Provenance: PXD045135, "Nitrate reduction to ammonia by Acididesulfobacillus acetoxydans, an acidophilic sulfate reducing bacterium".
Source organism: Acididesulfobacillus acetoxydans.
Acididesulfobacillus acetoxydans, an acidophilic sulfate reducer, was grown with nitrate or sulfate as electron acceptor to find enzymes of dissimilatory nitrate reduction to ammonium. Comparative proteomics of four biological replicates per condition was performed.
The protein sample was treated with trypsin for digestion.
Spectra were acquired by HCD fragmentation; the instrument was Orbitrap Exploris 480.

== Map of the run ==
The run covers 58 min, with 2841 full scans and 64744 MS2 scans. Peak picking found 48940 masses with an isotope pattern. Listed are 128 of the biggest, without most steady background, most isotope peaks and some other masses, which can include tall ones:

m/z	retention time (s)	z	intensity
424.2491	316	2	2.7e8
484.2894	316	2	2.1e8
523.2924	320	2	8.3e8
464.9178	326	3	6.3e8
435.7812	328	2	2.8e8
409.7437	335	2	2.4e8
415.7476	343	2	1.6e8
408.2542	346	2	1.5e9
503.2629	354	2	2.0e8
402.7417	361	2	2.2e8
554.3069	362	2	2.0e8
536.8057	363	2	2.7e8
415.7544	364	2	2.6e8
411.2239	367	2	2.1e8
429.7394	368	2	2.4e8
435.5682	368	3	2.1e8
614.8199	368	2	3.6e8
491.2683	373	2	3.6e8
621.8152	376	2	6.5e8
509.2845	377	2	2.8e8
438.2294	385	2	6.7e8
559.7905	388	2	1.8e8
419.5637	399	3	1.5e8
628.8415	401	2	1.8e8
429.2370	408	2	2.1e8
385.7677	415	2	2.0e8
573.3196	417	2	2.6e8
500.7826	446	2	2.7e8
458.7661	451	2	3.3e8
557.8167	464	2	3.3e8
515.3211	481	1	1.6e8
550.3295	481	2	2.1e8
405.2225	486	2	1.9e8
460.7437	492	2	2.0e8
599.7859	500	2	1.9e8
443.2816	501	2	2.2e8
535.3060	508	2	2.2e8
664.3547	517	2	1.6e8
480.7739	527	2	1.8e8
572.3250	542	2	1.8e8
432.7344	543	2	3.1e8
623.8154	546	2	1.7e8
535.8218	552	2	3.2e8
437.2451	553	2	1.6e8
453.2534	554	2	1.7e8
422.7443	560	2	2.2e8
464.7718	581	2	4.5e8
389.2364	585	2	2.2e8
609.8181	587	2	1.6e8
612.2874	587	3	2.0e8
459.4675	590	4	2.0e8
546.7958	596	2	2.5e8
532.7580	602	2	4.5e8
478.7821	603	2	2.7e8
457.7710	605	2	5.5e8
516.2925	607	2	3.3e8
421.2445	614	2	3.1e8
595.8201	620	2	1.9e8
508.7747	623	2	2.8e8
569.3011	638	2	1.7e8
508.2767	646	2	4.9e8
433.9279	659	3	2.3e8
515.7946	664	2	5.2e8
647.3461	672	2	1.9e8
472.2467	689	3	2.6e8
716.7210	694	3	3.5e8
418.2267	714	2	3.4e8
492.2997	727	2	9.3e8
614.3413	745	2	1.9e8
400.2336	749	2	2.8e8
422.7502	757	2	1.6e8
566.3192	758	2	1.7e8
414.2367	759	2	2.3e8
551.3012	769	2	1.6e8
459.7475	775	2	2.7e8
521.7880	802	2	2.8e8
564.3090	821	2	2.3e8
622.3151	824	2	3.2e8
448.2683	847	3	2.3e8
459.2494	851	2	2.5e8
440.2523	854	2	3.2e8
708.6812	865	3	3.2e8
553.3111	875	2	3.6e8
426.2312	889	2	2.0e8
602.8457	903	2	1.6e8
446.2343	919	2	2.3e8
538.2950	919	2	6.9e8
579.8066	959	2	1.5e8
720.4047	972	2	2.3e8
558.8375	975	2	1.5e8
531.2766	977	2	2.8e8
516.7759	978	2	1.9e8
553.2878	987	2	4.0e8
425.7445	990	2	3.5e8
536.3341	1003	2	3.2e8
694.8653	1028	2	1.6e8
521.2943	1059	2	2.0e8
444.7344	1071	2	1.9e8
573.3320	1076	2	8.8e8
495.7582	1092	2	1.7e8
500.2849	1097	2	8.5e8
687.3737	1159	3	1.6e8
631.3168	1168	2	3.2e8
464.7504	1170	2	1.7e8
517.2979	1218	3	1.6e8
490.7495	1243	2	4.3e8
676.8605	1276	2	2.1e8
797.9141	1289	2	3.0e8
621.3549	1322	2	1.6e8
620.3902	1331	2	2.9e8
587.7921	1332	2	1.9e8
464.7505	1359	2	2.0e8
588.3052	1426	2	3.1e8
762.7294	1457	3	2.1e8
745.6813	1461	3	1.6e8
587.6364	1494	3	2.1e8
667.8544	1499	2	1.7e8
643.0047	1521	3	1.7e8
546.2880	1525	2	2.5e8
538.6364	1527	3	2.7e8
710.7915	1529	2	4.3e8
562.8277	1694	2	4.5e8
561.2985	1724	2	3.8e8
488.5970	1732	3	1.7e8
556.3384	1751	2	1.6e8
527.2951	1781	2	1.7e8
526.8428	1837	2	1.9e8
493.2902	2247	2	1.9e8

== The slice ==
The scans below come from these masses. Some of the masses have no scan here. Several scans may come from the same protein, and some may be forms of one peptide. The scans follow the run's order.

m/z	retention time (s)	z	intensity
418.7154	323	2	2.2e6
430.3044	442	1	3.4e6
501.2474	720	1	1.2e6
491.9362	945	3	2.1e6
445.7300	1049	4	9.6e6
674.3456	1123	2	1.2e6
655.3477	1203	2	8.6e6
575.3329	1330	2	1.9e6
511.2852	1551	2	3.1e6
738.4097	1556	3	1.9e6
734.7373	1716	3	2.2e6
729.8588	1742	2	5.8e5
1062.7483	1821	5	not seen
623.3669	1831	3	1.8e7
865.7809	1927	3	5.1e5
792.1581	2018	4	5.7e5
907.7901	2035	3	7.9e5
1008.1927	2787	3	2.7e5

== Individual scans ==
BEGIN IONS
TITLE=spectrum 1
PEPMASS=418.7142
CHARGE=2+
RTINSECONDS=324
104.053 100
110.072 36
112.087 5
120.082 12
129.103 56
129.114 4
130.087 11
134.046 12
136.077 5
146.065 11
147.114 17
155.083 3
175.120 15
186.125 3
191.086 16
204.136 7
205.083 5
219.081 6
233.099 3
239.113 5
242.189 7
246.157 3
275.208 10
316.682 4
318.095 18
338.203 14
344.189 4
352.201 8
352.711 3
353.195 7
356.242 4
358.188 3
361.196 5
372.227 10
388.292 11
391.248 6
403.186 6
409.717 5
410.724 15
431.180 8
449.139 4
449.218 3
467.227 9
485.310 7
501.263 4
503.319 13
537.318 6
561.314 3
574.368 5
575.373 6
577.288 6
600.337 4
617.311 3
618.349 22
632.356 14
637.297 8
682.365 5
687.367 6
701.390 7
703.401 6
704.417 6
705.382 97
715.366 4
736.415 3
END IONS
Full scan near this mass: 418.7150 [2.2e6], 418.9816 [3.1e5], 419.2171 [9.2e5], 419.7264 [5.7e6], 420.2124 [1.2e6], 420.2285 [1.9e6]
Proposed sequence: MSDDLKK - 0.99
Ion assignments: y1 (147.11), y2 (275.21), y3 (388.29), y4 (503.32), y5 (618.35), y6 (705.38), y6++ (353.20), b2 (219.08), b4 (449.14), y1-H2O (129.10), y1-NH3 (130.09), y4-H2O (485.31), y5-H2O (600.34), y6-H2O (687.37), y6-H2O++ (344.19), a2 (191.09), parent-H2O++ (409.72), internal LK (242.19), internal SDD (318.10), internal SDDL (431.18), imm. M (104.05)

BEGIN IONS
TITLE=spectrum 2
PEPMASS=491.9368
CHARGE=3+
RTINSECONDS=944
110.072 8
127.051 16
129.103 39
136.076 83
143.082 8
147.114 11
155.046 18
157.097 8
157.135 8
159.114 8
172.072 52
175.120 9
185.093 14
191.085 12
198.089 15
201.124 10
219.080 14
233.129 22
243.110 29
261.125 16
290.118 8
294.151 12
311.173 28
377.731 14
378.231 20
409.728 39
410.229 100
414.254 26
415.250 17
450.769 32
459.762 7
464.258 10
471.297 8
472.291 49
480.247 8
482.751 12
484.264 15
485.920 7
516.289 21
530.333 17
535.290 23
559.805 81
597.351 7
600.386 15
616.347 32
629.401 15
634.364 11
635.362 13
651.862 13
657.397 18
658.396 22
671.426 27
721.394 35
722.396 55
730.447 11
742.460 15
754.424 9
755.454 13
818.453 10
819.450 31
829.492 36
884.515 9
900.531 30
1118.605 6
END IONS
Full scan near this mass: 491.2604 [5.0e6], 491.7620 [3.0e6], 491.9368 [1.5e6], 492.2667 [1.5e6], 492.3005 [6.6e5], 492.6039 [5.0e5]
Proposed sequence: GNALSMASAAKPISR - 0.99
Ion assignments: y1 (175.12), y4 (472.29), y5 (600.39), y6 (671.43), y7 (742.46), y8 (829.49), y8++ (415.25), y9 (900.53), y9++ (450.77), y10++ (516.29), y11 (1118.61), y11++ (559.81), y12++ (616.35), y13++ (651.86), b2 (172.07), b3 (243.11), b2-NH3 (155.05), internal SMA (290.12)
Likely co-fragmented peptide: YPSVAGIM(+15.99)K, charge 2, m/z 491.26; its peaks: y1 (147.11), b2 (261.13), y2 (294.15), y4 (464.26), y5 (535.29), y6 (634.36), y7 (721.39), y8 (818.45)

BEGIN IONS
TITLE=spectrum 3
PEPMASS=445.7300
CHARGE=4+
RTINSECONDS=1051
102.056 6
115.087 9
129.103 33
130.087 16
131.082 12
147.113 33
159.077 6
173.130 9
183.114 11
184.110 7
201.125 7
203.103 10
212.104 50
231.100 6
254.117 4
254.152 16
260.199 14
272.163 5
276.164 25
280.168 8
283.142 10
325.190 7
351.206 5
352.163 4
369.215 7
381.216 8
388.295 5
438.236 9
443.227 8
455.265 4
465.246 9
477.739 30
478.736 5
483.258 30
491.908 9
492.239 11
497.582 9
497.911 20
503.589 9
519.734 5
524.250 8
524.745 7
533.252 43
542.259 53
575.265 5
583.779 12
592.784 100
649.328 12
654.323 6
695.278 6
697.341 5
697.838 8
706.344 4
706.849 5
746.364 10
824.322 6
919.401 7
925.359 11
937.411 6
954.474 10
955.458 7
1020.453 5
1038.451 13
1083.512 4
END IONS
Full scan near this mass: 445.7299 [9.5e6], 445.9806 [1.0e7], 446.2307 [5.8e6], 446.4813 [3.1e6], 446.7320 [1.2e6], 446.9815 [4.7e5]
Proposed sequence: TEMLTHLHEALEDIK - 0.55
Ion assignments: y1 (147.11), y2 (260.20), y8 (954.47), y8++ (477.74), b2 (231.10), y1-H2O (129.10), y1-NH3 (130.09), a2 (203.10), imm. E (102.06)

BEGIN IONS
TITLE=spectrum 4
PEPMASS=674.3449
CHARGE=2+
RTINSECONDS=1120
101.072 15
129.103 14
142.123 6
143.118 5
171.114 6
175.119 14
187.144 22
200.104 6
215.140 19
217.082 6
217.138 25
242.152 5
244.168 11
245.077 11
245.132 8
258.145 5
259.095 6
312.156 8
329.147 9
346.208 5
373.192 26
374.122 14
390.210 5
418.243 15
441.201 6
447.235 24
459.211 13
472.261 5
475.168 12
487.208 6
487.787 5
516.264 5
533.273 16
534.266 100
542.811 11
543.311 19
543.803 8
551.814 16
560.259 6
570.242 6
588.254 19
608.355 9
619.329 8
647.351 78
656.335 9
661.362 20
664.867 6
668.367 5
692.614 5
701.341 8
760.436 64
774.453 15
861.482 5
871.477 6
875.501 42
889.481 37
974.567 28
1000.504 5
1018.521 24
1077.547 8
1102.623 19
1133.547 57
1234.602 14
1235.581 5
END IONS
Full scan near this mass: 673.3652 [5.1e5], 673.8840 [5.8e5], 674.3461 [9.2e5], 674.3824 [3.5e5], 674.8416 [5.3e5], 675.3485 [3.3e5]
Proposed sequence: LTDEELISGSQR - 0.99
Ion assignments: y1 (175.12), y3 (390.21), y4 (447.24), y5 (534.27), y6 (647.35), y7 (760.44), y8 (889.48), y9 (1018.52), y10 (1133.55), y11 (1234.60), b2 (215.14), b4 (459.21), b5 (588.25), b6 (701.34), y8-H2O (871.48), y9-H2O (1000.50), b3-H2O (312.16), b4-H2O (441.20), b5-H2O (570.24), a2 (187.14), a5 (560.26), internal TD (217.08), internal DE (245.08), internal ISG (258.15), internal EE (259.10), internal DEE (374.12), internal TDEE (475.17), internal DEEL (487.21), imm. Q (101.07)

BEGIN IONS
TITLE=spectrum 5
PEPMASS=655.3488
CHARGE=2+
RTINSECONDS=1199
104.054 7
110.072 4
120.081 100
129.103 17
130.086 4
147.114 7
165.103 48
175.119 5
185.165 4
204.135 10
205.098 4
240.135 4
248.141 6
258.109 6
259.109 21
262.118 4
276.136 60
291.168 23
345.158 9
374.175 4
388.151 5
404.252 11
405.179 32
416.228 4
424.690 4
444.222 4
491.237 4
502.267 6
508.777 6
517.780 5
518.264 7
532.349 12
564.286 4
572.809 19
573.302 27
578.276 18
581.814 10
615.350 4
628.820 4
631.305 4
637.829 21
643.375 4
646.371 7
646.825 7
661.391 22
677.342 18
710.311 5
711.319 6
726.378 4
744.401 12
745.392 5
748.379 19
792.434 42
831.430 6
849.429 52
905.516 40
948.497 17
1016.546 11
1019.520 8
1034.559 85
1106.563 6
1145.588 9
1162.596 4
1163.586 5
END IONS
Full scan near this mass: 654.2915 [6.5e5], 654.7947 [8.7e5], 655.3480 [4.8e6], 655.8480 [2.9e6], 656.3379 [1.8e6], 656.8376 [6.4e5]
Proposed sequence: FQELMEKISGK - 0.99
Ion assignments: y1 (147.11), y2 (204.14), y3 (291.17), y4 (404.25), y5 (532.35), y6 (661.39), y7 (792.43), y8 (905.52), y9 (1034.56), y9++ (517.78), y10++ (581.81), b2 (276.14), b3 (405.18), b4 (518.26), b8 (1019.52), b9 (1106.56), b10 (1163.59), y1-H2O (129.10), y1-NH3 (130.09), y6-H2O (643.38), y9-H2O (1016.55), y9-H2O++ (508.78), y10-H2O++ (572.81), y10-NH3++ (573.30), b2-NH3 (259.11), b3-NH3 (388.15), a2 (248.14), internal QE (258.11), internal ELM (374.18), imm. M (104.05), imm. F (120.08)
Likely co-fragmented peptide: FGGTVTAVSMGGAR, charge 2, m/z 655.83; its peaks: y1 (175.12), b2 (205.10), b3 (262.12), y6 (578.28), y7 (677.34), y8 (748.38), y9 (849.43), y10 (948.50)

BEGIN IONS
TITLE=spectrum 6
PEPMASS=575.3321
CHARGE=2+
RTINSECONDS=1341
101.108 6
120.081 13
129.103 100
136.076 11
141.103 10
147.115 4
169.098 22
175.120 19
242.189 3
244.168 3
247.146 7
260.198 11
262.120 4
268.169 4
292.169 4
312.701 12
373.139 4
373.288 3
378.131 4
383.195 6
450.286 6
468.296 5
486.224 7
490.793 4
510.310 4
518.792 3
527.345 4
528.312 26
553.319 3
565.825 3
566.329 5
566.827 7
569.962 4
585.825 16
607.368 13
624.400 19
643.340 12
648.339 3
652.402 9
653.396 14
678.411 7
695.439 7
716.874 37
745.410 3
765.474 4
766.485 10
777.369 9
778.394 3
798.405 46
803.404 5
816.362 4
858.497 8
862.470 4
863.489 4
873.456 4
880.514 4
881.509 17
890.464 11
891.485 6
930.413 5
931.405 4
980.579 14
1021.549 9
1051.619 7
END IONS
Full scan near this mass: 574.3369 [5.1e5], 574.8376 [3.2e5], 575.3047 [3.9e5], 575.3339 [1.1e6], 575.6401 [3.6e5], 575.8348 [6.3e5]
Proposed sequence: KYLNEEIKL - 0.90
Ion assignments: y2 (260.20), y3 (373.29), y6 (745.41), y7 (858.50), y8 (1021.55), b2 (292.17), b5 (648.34), b6 (777.37), b7 (890.46), y2-H2O (242.19), a1 (101.11), a7 (862.47), parent-H2O++ (566.33), imm. Y (136.08), parent-H2O++ M+1 (566.83)

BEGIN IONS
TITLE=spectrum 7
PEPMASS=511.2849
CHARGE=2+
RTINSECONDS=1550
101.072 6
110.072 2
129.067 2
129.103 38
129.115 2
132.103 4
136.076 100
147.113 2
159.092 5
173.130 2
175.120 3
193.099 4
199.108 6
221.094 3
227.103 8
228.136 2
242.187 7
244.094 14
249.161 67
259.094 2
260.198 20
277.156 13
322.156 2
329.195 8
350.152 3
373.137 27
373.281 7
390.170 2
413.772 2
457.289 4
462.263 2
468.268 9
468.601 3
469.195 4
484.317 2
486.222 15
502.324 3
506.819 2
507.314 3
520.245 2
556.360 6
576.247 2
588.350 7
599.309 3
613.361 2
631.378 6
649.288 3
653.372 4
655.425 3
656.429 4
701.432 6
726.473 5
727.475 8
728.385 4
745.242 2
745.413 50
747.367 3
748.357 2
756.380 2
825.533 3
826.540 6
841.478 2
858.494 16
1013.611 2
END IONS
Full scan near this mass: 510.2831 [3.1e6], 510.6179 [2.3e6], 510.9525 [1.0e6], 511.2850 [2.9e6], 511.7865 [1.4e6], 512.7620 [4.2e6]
Against scan 6, the neutral mass is about 128.09 Da lighter. Shared peaks include scan 6's y2, y3, y6 and y7. Shifted by that mass: that scan's b5 to 520.25 (b4 here), b6 to 649.29 (b5 here).
Proposed sequence: YLNEEIKL - 0.99
Ion assignments: y1 (132.10), y2 (260.20), y3 (373.28), y4 (502.32), y5 (631.38), y6 (745.41), y7 (858.49), b2 (277.16), b4 (520.25), b5 (649.29), y2-H2O (242.19), y4-H2O (484.32), y5-H2O (613.36), y6-NH3 (728.39), y7-NH3 (841.48), a2 (249.16), internal LN (228.14), internal NE (244.09), internal EE (259.09), internal NEE (373.14), internal LNEE (486.22), imm. Y (136.08)
Likely co-fragmented peptide: GAPEYWVAVVKPGR, charge 3, m/z 510.28; its peaks: b2 (129.07), y1 (175.12), y3 (329.20), y4 (457.29), y5 (556.36), y6 (655.43), y8 (825.53)

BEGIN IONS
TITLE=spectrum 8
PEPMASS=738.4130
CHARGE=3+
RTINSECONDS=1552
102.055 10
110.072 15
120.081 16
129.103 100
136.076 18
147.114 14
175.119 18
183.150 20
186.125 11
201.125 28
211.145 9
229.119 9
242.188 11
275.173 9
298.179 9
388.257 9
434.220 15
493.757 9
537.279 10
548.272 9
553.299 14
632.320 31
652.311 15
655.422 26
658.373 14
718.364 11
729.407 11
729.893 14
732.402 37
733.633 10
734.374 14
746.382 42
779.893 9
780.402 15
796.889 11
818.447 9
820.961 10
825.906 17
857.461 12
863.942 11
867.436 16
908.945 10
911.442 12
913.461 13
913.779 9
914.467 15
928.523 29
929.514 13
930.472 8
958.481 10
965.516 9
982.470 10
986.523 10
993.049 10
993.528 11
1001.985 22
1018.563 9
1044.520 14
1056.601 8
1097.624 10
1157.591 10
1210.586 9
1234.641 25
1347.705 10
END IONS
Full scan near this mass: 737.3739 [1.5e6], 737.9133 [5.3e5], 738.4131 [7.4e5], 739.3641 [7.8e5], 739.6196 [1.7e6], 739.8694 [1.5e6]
Proposed sequence: EVDTKDLATALKGTDPAVLQK - 0.99
Ion assignments: y1 (147.11), y2 (275.17), y3 (388.26), y6 (655.42), y9 (928.52), y10 (1056.60), y16++ (820.96), y19++ (993.05), b2 (229.12), b10 (1044.52), b11 (1157.59), b15++ (779.89), b17++ (863.94), y1-H2O (129.10), a1 (102.06), a2 (201.13), parent-H2O+++ (732.40)
Likely co-fragmented peptide: MRELKEAGAFNDTPLADLDSKDYAQR, charge 4, m/z 739.37; its peaks: y1 (175.12), y4 (537.28), b5 (658.37), y6 (780.40), y7 (867.44)

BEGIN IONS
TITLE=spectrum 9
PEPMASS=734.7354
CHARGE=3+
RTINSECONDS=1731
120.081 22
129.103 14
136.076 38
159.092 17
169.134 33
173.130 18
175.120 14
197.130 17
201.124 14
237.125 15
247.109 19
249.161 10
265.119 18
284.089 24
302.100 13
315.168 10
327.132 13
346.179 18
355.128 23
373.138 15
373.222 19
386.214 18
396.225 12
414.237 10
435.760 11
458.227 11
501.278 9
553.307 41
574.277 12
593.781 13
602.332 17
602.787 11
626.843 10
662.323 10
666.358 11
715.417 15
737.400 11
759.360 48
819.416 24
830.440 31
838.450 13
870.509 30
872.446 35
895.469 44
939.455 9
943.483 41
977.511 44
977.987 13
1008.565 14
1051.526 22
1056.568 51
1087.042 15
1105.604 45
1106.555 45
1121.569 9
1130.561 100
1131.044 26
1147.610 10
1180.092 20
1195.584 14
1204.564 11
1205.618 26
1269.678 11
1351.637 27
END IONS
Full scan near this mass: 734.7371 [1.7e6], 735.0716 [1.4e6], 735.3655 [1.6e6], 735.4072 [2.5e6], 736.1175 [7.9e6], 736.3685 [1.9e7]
Proposed sequence: RFPNVVAQAYWPKEEVLR - 0.60
Ion assignments: y1 (175.12), y7 (870.51), y7++ (435.76), y8 (1056.57), b8-NH3 (895.47), imm. F (120.08), imm. Y (136.08), imm. W (159.09)
Likely co-fragmented peptide: YTVEFDLTQPTR, charge 2, m/z 735.37; its peaks: b2 (265.12), y3 (373.22), y4 (501.28), y7 (830.44), y8 (977.51), y9 (1106.56), y10 (1205.62)

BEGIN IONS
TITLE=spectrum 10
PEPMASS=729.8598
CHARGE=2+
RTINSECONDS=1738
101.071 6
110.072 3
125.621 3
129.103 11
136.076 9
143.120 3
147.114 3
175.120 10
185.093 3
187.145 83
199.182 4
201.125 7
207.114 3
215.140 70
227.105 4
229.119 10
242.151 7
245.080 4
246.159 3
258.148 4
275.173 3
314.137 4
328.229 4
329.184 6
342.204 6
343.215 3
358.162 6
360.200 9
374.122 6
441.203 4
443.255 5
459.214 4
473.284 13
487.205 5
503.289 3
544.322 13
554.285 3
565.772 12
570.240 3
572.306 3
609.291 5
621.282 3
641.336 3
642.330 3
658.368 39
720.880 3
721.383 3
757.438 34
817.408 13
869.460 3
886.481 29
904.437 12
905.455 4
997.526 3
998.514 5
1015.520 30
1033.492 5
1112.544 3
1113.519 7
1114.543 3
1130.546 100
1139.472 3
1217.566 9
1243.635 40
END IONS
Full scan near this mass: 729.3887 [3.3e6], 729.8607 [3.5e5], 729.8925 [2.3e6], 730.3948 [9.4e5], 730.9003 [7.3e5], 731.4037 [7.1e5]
Proposed sequence: AGISPESPVEMWR - 0.99
Ion assignments: y1 (175.12), y4 (621.28), y6 (817.41), y7 (904.44), y8 (1033.49), y9 (1130.55), y9++ (565.77), y10 (1217.57), y10++ (609.29), b3 (242.15), b4 (329.18), y9-NH3 (1113.52), a2 (101.07), internal GIS (258.15), internal SPE (314.14)
Likely co-fragmented peptide: TLIDEEVNALNAR, charge 2, m/z 729.39; its peaks: b2 (215.14), y2 (246.16), y3 (360.20), b4 (443.26), y4 (473.28), y5 (544.32), y6 (658.37), y7 (757.44), y8 (886.48), y9 (1015.52), y11 (1243.64)

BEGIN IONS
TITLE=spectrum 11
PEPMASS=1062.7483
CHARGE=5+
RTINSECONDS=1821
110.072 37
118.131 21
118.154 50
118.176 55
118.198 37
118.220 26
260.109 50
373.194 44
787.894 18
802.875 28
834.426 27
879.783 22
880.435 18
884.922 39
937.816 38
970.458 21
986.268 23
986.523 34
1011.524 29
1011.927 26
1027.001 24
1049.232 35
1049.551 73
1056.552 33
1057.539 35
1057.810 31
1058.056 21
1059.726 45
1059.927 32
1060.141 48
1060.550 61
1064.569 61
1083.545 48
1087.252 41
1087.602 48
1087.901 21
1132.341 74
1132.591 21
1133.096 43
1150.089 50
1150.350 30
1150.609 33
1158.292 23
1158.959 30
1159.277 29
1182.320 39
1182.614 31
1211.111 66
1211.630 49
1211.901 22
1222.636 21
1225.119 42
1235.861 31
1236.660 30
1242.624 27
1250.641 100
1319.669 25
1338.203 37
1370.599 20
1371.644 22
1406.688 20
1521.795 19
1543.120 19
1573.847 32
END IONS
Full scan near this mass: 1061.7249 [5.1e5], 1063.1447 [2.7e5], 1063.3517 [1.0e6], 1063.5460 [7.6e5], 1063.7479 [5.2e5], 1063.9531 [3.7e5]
Proposed sequence: unidentified

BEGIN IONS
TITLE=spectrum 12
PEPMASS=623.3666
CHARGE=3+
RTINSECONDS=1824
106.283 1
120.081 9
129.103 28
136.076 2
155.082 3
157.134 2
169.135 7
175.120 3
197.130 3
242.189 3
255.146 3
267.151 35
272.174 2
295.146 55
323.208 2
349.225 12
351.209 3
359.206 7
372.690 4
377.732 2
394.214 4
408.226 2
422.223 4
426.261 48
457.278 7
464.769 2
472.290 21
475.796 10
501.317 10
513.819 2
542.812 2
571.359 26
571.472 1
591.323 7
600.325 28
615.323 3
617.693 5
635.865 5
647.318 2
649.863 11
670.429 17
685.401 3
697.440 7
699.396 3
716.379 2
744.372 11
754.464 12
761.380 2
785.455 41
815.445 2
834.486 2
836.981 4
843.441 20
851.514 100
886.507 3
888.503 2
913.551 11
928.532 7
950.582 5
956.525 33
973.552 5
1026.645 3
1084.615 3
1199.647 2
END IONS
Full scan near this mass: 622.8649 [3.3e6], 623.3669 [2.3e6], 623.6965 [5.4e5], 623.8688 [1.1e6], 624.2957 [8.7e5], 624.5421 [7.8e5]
Proposed sequence: AQWILETLRLGLEGIR - 0.90
Ion assignments: y1 (175.12), y8 (913.55), y8++ (457.28), y9 (1026.65), y9++ (513.82), y12++ (685.40), parent-NH3+++ (617.69)

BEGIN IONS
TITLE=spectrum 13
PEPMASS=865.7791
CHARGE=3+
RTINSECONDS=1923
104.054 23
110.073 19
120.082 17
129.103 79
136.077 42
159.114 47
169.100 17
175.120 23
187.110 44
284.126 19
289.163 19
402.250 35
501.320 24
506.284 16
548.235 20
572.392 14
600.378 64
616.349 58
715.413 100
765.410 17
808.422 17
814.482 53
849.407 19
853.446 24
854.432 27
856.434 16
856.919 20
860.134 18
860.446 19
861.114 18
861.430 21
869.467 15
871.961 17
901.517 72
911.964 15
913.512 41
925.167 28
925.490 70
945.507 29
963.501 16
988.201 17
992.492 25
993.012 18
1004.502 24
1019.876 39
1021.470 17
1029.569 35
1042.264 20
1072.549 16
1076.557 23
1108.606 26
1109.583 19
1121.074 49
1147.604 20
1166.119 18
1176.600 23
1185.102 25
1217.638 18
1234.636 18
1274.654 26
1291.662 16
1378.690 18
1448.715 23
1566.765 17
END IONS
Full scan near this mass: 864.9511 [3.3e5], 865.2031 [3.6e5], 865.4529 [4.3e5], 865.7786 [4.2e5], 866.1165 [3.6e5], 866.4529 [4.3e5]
Proposed sequence: KISSLAPTDYASSGGMQSVVDVLNR - 0.99
Ion assignments: y1 (175.12), y2 (289.16), y3 (402.25), y4 (501.32), y5 (616.35), y6 (715.41), y7 (814.48), y8 (901.52), y9 (1029.57), y11 (1217.64), y12 (1274.65), y14 (1448.72), b6 (600.38), b9 (913.51), b10 (1076.56), b11 (1147.60), b12 (1234.64), b14 (1378.69), b16 (1566.77), y9-H2O++ (506.28), internal SV-CO (159.11), internal AP (169.10), internal SV (187.11), internal PTDYA (548.24), imm. M (104.05), imm. Y (136.08)

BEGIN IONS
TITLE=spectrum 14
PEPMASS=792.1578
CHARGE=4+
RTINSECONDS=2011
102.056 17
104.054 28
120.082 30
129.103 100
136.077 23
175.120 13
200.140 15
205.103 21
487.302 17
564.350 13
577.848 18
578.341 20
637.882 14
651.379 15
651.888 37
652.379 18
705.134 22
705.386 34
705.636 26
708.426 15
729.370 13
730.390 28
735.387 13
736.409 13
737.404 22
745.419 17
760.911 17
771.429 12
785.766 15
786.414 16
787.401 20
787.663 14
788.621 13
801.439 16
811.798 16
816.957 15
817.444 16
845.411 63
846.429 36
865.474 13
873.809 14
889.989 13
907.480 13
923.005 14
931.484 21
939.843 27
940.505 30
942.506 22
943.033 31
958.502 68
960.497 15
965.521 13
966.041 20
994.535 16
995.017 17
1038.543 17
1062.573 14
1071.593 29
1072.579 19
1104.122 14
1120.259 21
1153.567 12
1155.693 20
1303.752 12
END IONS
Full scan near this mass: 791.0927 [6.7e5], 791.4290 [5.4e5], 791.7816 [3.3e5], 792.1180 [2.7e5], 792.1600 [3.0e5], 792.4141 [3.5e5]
Proposed sequence: unassigned

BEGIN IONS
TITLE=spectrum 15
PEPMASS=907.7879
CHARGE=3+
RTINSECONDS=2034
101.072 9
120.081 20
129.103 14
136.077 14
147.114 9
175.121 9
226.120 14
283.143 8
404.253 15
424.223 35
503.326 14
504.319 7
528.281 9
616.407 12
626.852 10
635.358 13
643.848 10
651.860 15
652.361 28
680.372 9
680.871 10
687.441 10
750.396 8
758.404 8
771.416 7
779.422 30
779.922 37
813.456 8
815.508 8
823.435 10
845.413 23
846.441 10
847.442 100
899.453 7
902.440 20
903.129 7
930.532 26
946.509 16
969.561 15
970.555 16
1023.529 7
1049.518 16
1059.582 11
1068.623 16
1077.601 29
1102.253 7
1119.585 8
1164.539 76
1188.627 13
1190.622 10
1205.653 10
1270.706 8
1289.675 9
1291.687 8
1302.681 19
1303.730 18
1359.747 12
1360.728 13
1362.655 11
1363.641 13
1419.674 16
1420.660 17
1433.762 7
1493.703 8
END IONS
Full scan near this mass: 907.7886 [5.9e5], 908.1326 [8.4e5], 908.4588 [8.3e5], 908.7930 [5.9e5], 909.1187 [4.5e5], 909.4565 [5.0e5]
Proposed sequence: LREEGPYGFDPTGPQFDQAIVSGLK - 0.90
Ion assignments: y1 (147.11), y4 (404.25), y5 (503.33), y6 (616.41), y7 (687.44), y8 (815.51), y9 (930.53), y10 (1077.60), y11 (1205.65), y12++ (651.86), y13 (1359.75), y13++ (680.37), y15++ (779.42), b4 (528.28), b7 (845.41), b8 (902.44), b9 (1049.52), b10 (1164.54), b12 (1362.66), b13 (1419.67), y1-H2O (129.10), y10-H2O (1059.58), y11-NH3 (1188.63), internal PQ (226.12), internal GPQ (283.14), imm. Q (101.07), imm. F (120.08), imm. Y (136.08), y13++ M+1 (680.87), y15++ M+1 (779.92)
Likely co-fragmented peptide: EIARPFVGVVNSYTELVPGHMHLR, charge 3, m/z 907.82; its peaks: y1 (175.12), y7 (847.44), y8 (946.51), b9 (969.56), b10 (1068.62)

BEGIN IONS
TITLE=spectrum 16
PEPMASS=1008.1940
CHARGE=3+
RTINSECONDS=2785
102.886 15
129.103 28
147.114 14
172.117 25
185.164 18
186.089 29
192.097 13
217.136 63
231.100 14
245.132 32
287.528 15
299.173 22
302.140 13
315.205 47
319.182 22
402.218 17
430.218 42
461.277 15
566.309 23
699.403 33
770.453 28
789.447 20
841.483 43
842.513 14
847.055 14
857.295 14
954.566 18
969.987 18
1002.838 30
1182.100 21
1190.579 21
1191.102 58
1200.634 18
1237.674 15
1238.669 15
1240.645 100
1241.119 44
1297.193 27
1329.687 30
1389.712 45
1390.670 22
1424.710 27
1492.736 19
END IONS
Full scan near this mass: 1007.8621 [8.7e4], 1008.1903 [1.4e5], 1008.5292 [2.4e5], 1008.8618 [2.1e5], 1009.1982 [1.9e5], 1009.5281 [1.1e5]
Proposed sequence: MIGQIVGNETEAN(+0.98)KLADYWVNTLQSVK - 0.35; MIGQIVGN(+0.98)ETEANKLADYWVNTLQSVK - 0.35; MIGQIVGNETEANKLADYWVN(+0.98)TLQSVK - 0.15
Ion assignments for the first candidate: y1 (147.11), y4 (461.28), y7 (789.45), y10 (1237.67), y21++ (1191.10), y22++ (1240.65), y23++ (1297.19), y25++ (1389.71), b2 (245.13), b4 (430.22), b7 (699.40), y1-H2O (129.10), y3-H2O (315.21), y21-H2O++ (1182.10), a2 (217.14), a4 (402.22), internal IGQ (299.17), internal TEA (302.14), y10 M+1 (1238.67)

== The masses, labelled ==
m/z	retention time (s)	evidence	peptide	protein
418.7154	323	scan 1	MSDDLKK	FCD domain protein (A0A8S0XD87)
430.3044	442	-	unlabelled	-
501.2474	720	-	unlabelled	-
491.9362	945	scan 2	GNALSMASAAKPISR	Polymerase beta nucleotidyltransferase domain-containing protein (A0A8S0XV38)
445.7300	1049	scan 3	TEMLTHLHEALEDIK (uncertain)	FCD domain protein (A0A8S0XD87), if the peptide is right
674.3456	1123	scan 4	LTDEELISGSQR	Winged helix-turn-helix DNA-binding domain protein (A0A8S0W1V4)
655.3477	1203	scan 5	FQELMEKISGK	Control of competence regulator ComK, YlbF/YmcA (A0A8S0X373)
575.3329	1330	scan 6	KYLNEEIKL	Winged helix-turn-helix DNA-binding domain protein (A0A8S0W1V4)
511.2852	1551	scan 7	YLNEEIKL	Winged helix-turn-helix DNA-binding domain protein (A0A8S0W1V4)
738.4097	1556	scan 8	EVDTKDLATALKGTDPAVLQK	Flagellar motor switch protein FliG (A0A8S0Y0A7)
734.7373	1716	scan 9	RFPNVVAQAYWPKEEVLR (uncertain)	Polymerase beta nucleotidyltransferase domain-containing protein (A0A8S0XV38), if the peptide is right
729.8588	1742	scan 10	AGISPESPVEMWR	Catalytic LigB subunit of aromatic ring-opening dioxygenase (A0A8S0W7D9)
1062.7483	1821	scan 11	unlabelled	-
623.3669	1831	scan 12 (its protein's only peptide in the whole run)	AQWILETLRLGLEGIR	Ribosomal processing cysteine protease Prp (A0A8S0VVG1) (rests on one peptide)
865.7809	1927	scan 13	KISSLAPTDYASSGGMQSVVDVLNR	Flagellar motor switch protein FliG (A0A8S0Y0A7)
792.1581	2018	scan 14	unlabelled	-
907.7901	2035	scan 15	LREEGPYGFDPTGPQFDQAIVSGLK	Catalytic LigB subunit of aromatic ring-opening dioxygenase (A0A8S0W7D9)
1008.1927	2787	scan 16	MIGQIVGNETEAN(+0.98)KLADYWVNTLQSVK (uncertain)	ABC transporter periplasmic binding domain protein (A0A8S0VYQ6)

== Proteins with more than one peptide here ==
- Scans 4, 6 and 7: 3 peptides of Winged helix-turn-helix DNA-binding domain protein (DEACI_0401, A0A8S0W1V4). These scans cover residues 43-54 and 74-82 of its 82 residues.
- Scans 8 and 13: 2 peptides of Flagellar motor switch protein FliG (DEACI_0269, A0A8S0Y0A7). These scans cover residues 183-207 and 255-275 of its 335 residues.
- Scans 10 and 15: 2 peptides of Catalytic LigB subunit of aromatic ring-opening dioxygenase (DEACI_1292, A0A8S0W7D9). These scans cover residues 174-198 and 403-415 of its 423 residues.